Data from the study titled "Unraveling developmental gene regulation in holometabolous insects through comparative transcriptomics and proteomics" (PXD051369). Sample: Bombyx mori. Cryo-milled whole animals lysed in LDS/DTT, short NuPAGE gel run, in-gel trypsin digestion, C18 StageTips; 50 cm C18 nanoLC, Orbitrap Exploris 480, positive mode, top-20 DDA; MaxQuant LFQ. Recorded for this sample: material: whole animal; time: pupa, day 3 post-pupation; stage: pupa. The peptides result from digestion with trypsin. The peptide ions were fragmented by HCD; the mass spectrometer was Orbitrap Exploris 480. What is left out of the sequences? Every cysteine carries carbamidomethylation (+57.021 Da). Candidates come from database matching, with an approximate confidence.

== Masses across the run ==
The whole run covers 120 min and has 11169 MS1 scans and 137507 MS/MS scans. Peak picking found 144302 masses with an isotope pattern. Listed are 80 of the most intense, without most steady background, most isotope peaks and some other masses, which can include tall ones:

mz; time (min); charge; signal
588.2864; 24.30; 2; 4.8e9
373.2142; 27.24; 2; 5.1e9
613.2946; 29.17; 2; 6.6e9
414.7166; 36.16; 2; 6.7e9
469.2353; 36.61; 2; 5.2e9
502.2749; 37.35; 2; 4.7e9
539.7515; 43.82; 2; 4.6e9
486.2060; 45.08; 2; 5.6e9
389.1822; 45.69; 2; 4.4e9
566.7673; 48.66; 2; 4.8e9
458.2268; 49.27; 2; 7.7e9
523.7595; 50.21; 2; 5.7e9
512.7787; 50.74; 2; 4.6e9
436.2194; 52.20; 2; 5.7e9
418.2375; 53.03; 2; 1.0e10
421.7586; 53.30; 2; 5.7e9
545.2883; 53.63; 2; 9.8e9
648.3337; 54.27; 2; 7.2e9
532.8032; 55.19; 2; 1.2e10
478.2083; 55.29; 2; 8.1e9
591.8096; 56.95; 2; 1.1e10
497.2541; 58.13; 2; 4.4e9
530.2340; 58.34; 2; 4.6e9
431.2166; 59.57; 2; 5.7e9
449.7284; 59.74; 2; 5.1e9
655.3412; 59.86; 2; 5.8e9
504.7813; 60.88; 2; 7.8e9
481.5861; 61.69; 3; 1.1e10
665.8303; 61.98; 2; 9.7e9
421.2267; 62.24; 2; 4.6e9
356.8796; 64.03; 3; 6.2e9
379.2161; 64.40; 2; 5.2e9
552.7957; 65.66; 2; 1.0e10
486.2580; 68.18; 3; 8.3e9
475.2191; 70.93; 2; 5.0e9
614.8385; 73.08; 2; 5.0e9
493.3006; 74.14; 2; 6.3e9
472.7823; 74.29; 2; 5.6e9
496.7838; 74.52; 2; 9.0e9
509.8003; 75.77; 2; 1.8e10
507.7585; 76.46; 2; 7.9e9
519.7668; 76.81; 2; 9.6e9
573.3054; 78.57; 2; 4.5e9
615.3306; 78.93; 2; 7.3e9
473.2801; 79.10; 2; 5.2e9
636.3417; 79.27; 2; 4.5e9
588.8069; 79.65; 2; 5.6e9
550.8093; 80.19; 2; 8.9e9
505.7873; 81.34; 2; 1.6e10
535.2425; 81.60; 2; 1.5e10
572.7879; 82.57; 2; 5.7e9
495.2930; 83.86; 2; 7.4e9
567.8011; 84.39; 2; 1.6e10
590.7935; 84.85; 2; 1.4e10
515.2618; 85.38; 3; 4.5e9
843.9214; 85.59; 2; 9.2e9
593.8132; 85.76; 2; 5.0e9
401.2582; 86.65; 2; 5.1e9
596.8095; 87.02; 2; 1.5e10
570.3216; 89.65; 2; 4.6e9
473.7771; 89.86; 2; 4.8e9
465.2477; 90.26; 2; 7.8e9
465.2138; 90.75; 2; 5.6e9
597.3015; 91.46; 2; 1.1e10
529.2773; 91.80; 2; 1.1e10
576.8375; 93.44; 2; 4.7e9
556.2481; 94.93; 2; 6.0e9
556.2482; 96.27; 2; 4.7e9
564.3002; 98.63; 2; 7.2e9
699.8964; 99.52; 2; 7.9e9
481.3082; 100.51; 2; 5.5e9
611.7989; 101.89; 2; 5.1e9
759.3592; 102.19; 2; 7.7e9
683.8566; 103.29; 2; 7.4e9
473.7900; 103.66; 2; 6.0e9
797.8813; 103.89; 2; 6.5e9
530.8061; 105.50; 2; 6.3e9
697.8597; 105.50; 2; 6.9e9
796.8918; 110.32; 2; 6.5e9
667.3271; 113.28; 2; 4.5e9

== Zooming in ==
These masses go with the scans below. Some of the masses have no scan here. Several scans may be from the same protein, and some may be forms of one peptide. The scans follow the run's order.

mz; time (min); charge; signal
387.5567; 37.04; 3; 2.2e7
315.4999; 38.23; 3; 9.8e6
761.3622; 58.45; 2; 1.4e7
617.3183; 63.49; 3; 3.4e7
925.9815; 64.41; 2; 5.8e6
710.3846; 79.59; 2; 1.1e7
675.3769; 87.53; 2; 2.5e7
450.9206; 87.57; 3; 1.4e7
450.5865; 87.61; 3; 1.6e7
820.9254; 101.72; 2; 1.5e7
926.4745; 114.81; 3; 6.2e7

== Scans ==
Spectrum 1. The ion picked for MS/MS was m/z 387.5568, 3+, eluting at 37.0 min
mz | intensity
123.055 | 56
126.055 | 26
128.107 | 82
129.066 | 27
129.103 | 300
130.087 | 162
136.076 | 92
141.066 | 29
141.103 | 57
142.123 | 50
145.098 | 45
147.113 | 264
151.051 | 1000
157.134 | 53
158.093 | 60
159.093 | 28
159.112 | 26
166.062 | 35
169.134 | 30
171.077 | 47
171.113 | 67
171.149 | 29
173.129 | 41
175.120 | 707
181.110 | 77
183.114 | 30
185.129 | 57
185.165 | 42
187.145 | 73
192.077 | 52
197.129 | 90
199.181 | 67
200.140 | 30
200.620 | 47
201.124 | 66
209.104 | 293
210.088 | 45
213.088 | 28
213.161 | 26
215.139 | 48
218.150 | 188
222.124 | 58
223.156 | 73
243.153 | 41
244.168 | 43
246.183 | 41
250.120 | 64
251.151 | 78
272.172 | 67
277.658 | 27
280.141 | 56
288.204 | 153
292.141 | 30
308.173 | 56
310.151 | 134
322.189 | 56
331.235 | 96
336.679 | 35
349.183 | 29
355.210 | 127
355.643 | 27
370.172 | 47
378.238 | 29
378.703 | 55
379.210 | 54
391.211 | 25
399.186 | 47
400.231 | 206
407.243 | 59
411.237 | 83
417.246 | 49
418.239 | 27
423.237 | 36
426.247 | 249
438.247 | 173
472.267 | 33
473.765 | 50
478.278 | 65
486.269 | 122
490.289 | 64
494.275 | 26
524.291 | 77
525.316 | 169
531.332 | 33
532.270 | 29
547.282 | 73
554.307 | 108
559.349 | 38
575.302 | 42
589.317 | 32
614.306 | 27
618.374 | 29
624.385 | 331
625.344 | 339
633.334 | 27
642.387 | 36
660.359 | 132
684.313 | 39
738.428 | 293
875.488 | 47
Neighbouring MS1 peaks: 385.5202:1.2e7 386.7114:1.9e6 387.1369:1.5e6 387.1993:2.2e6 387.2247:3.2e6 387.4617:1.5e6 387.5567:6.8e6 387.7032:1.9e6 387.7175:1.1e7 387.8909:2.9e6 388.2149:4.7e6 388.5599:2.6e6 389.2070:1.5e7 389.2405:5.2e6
Labelled peaks:
y1	175.120
y5	625.344
y6	738.428
y7++	438.247
y2	288.204
int. TAH	310.151
y4	554.307
b2-H2O	197.129
y9++	524.291
a2	187.145
y1-NH3	158.093
int. AHL	322.189
y8++	473.765
y3	417.246
b2	215.139
y7	875.488
b4	423.237
int. TAH-H2O	292.141
y4++	277.658
Top candidate: ITAHLAHELR (prob. 0.99)
From: Uncharacterized protein (105841738, A0A8R2C691)

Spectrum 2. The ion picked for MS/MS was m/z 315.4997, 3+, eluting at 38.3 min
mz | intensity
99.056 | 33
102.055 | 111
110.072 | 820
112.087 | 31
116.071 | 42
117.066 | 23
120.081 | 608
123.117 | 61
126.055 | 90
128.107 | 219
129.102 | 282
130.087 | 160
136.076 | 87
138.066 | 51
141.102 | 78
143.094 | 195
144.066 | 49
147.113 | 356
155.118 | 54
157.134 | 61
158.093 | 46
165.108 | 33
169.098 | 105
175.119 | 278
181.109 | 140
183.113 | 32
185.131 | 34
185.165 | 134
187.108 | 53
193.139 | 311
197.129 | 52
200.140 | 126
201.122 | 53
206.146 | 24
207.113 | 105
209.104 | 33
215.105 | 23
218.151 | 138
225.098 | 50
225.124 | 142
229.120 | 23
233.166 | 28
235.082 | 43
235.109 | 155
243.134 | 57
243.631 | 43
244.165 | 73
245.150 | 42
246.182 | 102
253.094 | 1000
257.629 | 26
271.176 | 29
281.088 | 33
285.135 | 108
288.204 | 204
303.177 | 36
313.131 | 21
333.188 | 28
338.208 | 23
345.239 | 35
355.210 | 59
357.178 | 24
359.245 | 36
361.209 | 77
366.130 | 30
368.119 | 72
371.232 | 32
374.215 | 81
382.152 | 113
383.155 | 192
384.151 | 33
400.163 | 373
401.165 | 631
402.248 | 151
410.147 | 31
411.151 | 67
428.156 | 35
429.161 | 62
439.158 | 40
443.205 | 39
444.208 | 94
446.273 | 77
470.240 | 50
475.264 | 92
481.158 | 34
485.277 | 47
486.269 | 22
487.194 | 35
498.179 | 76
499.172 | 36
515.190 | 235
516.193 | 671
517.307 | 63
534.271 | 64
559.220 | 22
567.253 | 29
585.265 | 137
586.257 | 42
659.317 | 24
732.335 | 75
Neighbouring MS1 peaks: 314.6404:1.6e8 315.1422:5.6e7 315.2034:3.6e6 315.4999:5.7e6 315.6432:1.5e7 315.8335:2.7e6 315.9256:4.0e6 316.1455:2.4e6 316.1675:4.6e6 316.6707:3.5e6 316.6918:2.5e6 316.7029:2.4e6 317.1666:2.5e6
Labelled peaks:
imm. H	110.072
imm. F	120.081
y1	147.113
y1-H2O	129.102
int. FDDH	515.190
y1-NH3	130.087
y2	218.151
y5	585.265
a2	185.165
y2-H2O	200.140
b4	475.264
y6	732.335
int. DDH	368.119
y3	355.210
y2-NH3	201.122
y4	470.240
int. DDHA	439.158
y5-H2O	567.253
Top candidate: VIFDDHAK (prob. 0.99)
From: GH18 domain-containing protein (101737108, A0A8R1WHE8)

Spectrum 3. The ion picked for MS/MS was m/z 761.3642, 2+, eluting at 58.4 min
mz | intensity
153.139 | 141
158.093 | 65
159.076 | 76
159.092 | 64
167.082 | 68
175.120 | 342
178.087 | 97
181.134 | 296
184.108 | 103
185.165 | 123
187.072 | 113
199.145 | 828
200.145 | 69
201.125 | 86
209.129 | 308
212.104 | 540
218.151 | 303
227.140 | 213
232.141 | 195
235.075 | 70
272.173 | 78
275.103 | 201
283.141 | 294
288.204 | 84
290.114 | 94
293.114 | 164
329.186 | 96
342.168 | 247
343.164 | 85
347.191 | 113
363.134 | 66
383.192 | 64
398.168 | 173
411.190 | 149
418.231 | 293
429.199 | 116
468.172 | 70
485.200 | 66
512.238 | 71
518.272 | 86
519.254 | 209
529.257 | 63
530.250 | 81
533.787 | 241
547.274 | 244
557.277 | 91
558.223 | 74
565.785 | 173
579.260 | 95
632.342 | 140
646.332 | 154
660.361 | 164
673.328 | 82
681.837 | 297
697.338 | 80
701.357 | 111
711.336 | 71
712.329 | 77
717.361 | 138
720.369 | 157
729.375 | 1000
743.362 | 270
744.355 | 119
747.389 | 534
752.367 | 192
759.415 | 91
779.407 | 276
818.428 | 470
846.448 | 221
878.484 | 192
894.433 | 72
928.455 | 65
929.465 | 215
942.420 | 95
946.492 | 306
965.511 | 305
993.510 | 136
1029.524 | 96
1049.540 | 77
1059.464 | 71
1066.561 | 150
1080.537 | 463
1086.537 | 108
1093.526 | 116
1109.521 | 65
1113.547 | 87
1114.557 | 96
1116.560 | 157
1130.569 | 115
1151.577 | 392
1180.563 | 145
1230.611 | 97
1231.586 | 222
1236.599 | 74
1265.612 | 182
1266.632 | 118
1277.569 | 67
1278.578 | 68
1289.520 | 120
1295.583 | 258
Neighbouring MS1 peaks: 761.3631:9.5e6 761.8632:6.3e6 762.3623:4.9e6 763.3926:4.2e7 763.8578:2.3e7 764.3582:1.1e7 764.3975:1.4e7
Labelled peaks:
y1	175.120
y7	846.448
precursor-H2O++	752.367
y5	646.332
y8	993.510
b2	187.072
y6	759.415
y4	518.272
a2	159.076
y10	1236.599
y1-NH3	158.093
Top candidate: GEVDQFSLQSQQR (prob. 0.90)
From: Uncharacterized protein (105841738, A0A8R2C691)

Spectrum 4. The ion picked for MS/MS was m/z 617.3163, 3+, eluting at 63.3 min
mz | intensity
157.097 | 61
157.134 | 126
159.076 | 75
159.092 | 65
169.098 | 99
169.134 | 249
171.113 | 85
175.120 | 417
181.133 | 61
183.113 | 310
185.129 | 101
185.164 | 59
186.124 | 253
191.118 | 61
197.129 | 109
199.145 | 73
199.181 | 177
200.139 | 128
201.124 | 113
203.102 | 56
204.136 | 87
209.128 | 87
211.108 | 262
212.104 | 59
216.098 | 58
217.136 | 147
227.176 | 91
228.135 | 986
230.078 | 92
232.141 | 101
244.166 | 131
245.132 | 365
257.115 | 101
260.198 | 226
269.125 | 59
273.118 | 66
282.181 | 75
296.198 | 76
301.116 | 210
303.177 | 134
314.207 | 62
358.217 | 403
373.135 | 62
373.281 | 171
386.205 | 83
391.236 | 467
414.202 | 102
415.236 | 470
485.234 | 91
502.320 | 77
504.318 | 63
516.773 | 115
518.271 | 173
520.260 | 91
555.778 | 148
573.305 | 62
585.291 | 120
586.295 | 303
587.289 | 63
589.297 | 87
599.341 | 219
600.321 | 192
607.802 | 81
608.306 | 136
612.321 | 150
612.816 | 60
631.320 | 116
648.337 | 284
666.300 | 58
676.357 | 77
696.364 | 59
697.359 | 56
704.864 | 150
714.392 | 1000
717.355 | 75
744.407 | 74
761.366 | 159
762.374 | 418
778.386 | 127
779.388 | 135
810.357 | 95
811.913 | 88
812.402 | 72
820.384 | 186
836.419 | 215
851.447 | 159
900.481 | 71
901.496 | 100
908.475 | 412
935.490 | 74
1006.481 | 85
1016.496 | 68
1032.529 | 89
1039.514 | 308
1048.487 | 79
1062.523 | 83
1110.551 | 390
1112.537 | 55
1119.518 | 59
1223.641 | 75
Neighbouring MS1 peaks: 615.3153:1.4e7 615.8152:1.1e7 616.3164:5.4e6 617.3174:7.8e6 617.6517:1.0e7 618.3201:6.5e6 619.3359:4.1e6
Labelled peaks:
y8	714.392
b2	228.135
y17++	762.374
y1	175.120
y10	908.475
y12	1110.551
y11	1039.514
b2-NH3	211.108
int. N[Deamidated]GGA	301.116
y7-NH3	600.321
y6	518.271
y9	851.447
y13++	612.321
y16++	704.864
y12++	555.778
b13-H2O++	608.306
y3	303.177
a2	200.139
int. N[Deamidated]GG	230.078
y11++	520.260
y18++	811.913
y15++	676.357
y13	1223.641
int. GASG	273.118
b12-NH3	1119.518
int. GAS	216.098
y8-NH3	697.359
Top candidate: LNVN[Deamidated]GGAIAMGHPVGASGAR (prob. 0.90)
From: Uncharacterized protein (105841738, A0A8R2C691)

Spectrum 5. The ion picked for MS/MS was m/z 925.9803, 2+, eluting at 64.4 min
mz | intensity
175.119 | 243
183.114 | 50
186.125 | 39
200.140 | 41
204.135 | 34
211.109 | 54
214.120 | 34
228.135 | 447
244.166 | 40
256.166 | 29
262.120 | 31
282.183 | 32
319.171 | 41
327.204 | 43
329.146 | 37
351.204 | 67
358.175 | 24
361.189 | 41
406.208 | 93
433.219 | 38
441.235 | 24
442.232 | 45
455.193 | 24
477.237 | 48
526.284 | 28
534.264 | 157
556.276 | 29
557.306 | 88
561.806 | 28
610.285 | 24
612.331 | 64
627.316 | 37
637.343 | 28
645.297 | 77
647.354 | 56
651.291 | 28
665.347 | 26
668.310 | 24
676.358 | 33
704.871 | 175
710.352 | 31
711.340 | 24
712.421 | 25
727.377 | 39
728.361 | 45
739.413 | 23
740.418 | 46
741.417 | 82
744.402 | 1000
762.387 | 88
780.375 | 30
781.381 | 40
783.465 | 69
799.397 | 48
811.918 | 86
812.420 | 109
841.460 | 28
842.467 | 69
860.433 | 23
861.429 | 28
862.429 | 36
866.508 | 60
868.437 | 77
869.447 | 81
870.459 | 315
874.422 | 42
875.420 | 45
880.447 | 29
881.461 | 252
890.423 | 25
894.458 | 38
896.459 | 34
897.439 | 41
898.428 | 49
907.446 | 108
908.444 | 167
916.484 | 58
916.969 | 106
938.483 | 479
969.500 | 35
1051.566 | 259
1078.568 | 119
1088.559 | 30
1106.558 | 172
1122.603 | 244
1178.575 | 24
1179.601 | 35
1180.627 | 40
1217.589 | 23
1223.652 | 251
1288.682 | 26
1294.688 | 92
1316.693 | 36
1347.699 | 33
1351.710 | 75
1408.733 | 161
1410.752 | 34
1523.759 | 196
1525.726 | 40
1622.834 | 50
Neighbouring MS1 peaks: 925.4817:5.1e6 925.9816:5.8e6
Labelled peaks:
b2	228.135
y13	1223.652
y1	175.119
y17	1523.759
y16++	704.871
y16	1408.733
y18++ isotope	812.420
precursor-NH3++	916.969
y14	1294.688
y17++	762.387
y18++	811.918
b8 isotope	741.417
y15	1351.710
y13++	612.331
precursor-H2O++	916.484
b2-NH3	211.109
y18	1622.834
b8	740.418
b4	442.232
b3	327.204
a2	200.140
b7	627.316
y15++	676.358
b6	556.276
b7-NH3	610.285
y19-NH3++	860.433
Top candidate: LNVN[Deamidated]GGAIAMGHPVGASGAR selected as M+1 (prob. 0.70)
From: Uncharacterized protein (105841738, A0A8R2C691), if the peptide is right

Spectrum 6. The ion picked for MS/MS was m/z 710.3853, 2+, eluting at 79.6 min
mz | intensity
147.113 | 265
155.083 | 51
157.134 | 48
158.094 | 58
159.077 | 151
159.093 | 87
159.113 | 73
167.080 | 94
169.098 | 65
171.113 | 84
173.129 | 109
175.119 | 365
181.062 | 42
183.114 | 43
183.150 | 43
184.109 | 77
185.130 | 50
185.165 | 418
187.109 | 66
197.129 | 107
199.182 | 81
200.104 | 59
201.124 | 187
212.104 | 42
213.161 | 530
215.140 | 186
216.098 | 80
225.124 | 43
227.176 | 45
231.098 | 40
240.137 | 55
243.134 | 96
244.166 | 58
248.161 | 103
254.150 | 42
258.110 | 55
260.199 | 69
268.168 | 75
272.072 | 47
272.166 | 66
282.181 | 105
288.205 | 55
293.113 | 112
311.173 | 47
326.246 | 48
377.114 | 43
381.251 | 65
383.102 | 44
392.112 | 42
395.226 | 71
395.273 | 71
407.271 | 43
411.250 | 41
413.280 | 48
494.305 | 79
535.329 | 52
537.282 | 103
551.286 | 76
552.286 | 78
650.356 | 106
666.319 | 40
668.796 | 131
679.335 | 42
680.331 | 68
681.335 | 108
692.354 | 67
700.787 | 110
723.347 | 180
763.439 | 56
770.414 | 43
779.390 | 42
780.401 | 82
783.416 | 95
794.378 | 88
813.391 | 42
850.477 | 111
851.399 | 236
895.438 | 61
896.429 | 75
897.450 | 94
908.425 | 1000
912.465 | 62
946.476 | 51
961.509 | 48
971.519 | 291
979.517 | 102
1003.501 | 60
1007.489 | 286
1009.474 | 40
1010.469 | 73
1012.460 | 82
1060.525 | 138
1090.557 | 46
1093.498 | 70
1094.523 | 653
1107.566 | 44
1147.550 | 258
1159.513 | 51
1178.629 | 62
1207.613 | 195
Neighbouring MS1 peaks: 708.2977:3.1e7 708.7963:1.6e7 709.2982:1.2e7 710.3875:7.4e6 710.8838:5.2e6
Labelled peaks:
y10	908.425
y12	1094.523
b2	213.161
a2	185.165
y1	175.119
y11	1007.489
y9	851.399
y13	1207.613
y7	723.347
y5	537.282
y8	794.378
int. ASG	216.098
b4-H2O	395.273
y1-NH3	158.094
int. AGE	258.110
b3	326.246
b4	413.280
y6	666.319
Top candidate: VLISVGGAGEASGFR (prob. 0.99)
From: GH18 domain-containing protein (101737108, A0A8R1WHE8)

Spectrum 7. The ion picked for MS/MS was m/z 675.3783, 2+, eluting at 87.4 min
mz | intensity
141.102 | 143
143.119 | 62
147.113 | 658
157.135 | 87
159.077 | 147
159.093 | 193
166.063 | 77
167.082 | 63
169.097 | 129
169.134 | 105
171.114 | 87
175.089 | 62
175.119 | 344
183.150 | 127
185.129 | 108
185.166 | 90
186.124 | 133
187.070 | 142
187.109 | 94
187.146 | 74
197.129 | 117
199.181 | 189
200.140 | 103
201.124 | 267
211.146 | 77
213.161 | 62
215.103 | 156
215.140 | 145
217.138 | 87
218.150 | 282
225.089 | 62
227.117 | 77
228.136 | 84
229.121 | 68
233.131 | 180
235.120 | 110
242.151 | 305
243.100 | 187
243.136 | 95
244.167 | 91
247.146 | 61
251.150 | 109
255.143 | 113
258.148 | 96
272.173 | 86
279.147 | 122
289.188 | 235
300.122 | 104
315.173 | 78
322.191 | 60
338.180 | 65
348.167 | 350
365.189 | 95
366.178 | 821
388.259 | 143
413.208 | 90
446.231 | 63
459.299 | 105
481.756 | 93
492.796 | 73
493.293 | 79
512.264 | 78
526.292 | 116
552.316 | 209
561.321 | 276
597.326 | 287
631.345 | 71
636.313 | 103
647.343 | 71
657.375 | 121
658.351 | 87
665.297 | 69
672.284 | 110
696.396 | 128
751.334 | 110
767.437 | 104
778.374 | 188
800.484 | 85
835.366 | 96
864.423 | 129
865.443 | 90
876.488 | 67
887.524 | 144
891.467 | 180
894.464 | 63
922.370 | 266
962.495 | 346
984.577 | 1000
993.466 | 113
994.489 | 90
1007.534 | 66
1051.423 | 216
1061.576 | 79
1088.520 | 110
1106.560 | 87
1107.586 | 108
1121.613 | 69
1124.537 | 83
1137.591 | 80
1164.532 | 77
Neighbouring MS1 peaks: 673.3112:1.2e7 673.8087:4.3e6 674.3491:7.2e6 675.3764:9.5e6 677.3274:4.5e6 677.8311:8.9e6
Labelled peaks:
y10	984.577
b3	366.178
y1	147.113
b3-H2O	348.167
b9	962.495
int. AVA	242.151
int. PSDLLA	597.326
y2	218.150
y11++	561.321
a2	201.124
y3	289.188
y11-H2O++	552.316
b7	778.374
b8	891.467
y9	887.524
y4	388.259
int. PSDLL	526.292
int. HP	235.120
int. IH	251.150
int. LA	185.129
y5	459.299
int. PSD	300.122
y2-H2O	200.140
b9++	481.756
int. PSDL	413.208
int. AV	171.114
int. LA-CO	157.135
y8	800.484
y10++ isotope	493.293
b10	1061.576
y10++	492.796
b6	665.297
y11	1121.613
b2	229.121
a3	338.180
b8++	446.231
int. AV-CO	143.119
Top candidate: DIHPSDLLAVAAK (prob. 0.99)
From: Uncharacterized protein (105841738, A0A8R2C691)

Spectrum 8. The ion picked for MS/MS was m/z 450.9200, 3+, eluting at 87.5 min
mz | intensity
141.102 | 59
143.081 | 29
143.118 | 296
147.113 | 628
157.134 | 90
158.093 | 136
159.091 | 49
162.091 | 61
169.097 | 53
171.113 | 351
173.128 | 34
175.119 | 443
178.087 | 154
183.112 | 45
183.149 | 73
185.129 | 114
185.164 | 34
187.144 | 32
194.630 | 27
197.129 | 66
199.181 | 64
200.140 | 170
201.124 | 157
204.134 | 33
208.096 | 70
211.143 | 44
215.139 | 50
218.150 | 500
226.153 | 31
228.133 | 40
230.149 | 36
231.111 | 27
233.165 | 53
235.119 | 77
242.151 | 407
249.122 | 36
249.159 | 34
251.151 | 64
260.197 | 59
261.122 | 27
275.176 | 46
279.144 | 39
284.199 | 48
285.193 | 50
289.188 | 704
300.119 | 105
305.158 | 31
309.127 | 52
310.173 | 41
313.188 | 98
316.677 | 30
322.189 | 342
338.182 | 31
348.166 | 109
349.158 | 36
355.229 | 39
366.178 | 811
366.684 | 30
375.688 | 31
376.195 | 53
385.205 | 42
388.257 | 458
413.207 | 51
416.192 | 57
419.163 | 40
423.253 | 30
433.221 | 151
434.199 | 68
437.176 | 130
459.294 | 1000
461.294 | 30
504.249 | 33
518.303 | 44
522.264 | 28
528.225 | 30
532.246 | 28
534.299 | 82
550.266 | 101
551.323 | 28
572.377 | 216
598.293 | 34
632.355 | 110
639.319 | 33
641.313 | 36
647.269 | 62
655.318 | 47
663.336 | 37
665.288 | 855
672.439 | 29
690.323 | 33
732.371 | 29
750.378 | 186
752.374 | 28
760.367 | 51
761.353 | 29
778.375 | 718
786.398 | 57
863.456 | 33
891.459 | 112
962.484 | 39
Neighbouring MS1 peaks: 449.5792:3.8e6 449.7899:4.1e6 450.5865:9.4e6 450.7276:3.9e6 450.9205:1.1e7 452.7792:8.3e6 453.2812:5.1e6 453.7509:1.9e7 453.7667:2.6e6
Labelled peaks:
y5	459.294
b6	665.288
b3	366.178
b7	778.375
y3	289.188
y1	147.113
y2	218.150
y4	388.257
int. AVA	242.151
int. AV	171.113
int. AV-CO	143.118
y6	572.377
a7	750.378
y2-H2O	200.140
a2	201.124
int. HPSD	437.176
int. LA	185.129
b8	891.459
b3-H2O	348.166
int. PSD	300.119
b5	550.266
int. AVAA	313.188
int. LA-CO	157.134
int. HP	235.119
int. IH	251.151
int. PSDL	413.207
b7-H2O	760.367
int. LAV	284.199
y5++	230.149
a3	338.182
int. AA	143.081
y4++	194.630
Top candidate: DIHPSDLLAVAAK selected as M+1 (prob. 0.99)
From: Uncharacterized protein (105841738, A0A8R2C691)

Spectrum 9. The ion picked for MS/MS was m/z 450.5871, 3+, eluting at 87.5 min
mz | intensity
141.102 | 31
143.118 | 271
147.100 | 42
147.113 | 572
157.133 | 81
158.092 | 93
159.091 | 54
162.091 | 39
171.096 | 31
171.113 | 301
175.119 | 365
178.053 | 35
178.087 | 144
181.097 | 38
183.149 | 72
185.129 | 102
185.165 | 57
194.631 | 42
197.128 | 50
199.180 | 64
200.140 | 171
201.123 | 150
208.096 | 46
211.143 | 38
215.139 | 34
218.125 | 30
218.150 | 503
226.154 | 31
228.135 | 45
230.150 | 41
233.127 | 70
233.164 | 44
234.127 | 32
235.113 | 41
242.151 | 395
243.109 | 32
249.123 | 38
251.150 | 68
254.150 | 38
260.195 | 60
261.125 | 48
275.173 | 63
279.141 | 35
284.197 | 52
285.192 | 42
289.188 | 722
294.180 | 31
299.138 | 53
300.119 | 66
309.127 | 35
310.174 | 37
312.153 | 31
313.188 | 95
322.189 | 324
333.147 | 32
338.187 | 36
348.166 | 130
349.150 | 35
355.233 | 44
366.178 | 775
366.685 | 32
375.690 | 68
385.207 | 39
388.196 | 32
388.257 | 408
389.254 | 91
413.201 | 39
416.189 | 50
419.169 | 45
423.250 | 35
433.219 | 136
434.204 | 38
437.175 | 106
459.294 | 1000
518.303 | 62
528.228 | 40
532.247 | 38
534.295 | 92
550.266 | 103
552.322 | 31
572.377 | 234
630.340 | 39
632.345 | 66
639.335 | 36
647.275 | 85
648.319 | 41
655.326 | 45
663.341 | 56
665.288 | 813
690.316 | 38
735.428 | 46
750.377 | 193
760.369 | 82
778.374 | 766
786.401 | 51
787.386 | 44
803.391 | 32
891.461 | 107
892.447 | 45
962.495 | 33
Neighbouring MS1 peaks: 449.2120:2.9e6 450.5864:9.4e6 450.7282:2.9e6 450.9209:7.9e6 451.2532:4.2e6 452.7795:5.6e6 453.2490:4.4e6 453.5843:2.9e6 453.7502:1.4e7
The same neutral mass as scan 7, in a different charge state and at about the same time. Recurring here: that scan's b7, b8, b9, y1, y2, y3, y4 and y5.
Labelled peaks:
y5	459.294
b6	665.288
b3	366.178
b7	778.374
y3	289.188
y1	147.113
y2	218.150
y4	388.257
int. AVA	242.151
int. AV	171.113
int. AV-CO	143.118
y6	572.377
a7	750.377
y2-H2O	200.140
a2	201.123
b3-H2O	348.166
b8	891.461
b5	550.266
int. LA	185.129
int. AVAA	313.188
b6-H2O	647.275
b7-H2O	760.369
int. LA-CO	157.133
int. IH	251.150
int. PSD	300.119
int. LAV	284.197
int. LAVA	355.233
y4++	194.631
y5++	230.150
int. PSDL	413.201
b5-H2O	532.247
b9	962.495
b6++	333.147
Top candidate: DIHPSDLLAVAAK (prob. 0.99)
From: Uncharacterized protein (105841738, A0A8R2C691)

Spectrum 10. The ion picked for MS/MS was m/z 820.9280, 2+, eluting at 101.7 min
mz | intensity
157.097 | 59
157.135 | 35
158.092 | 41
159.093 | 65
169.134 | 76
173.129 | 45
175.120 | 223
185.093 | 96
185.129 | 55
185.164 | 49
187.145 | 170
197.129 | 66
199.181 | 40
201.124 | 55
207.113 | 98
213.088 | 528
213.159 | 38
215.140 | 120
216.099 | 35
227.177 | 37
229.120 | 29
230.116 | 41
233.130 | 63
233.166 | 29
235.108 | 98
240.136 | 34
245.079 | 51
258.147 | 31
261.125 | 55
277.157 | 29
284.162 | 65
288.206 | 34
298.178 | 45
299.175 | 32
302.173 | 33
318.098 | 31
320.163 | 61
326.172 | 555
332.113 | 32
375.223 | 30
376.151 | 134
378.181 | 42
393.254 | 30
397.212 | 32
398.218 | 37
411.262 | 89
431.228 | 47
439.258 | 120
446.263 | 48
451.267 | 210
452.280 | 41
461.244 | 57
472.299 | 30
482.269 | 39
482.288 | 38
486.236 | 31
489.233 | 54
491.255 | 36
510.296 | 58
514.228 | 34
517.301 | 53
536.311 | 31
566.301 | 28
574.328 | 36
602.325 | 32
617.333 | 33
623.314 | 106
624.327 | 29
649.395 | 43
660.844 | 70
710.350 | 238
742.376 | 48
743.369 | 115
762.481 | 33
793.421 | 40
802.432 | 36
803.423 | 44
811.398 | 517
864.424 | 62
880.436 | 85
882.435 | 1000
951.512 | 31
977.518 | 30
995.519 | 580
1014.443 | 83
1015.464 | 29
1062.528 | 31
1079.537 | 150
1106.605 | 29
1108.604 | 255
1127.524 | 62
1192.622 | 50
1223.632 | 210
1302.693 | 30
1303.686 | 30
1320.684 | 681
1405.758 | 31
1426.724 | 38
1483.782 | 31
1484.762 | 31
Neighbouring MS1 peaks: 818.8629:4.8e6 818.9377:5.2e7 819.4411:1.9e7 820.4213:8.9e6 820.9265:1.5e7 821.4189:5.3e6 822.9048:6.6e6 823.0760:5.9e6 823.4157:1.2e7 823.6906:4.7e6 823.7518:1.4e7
Labelled peaks:
y8	882.435
y12	1320.684
y9	995.519
int. PDL	326.172
int. PD	213.088
y7	811.398
y10	1108.604
y6	710.350
y1	175.120
y11	1223.632
y3	451.267
int. YPD	376.151
int. PDLL	439.258
y5	623.314
int. PD-CO	185.093
y12++	660.844
int. YP-CO	233.130
y8-H2O	864.424
b3	320.163
b2	157.097
int. PDLLA	510.296
int. YP	261.125
int. DL-CO	201.124
int. LA	185.129
int. YPDL	489.233
y13++	742.376
y1-NH3	158.092
int. LL-CO	199.181
int. LL	227.177
int. LA-CO	157.135
y2	288.206
b5-H2O	514.228
int. YL	277.157
int. DL	229.120
y4	566.301
Top candidate: GVYPDLLATSGDYLR selected as M+1 (prob. 0.90)

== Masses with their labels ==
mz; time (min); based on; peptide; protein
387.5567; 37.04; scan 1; ITAHLAHELR; Uncharacterized protein (A0A8R2C691)
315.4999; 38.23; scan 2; VIFDDHAK; GH18 domain-containing protein (A0A8R1WHE8)
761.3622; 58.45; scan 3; GEVDQFSLQSQQR; Uncharacterized protein (A0A8R2C691)
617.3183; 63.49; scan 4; LNVN[Deamidated]GGAIAMGHPVGASGAR; Uncharacterized protein (A0A8R2C691)
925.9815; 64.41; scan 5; LNVN[Deamidated]GGAIAMGHPVGASGAR selected as M+1 (uncertain); Uncharacterized protein (A0A8R2C691), if the peptide is right
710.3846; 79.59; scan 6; VLISVGGAGEASGFR; GH18 domain-containing protein (A0A8R1WHE8)
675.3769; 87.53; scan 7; DIHPSDLLAVAAK; Uncharacterized protein (A0A8R2C691)
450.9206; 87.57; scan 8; DIHPSDLLAVAAK selected as M+1; Uncharacterized protein (A0A8R2C691)
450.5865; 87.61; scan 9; DIHPSDLLAVAAK; Uncharacterized protein (A0A8R2C691)
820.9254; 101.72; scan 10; GVYPDLLATSGDYLR selected as M+1; -
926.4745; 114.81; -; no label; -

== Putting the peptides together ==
- Scans 1, 3, 4, 7, 8 and 9: 4 peptides of Uncharacterized protein (105841738, A0A8R2C691). These scans cover residues 28-40, 181-193 and 345-374 of its 400 residues. Scan 5 may belong here too.
- Scans 2 and 6: 2 peptides of GH18 domain-containing protein (101737108, A0A8R1WHE8). These scans cover residues 122-136 and 343-350 of its 429 residues.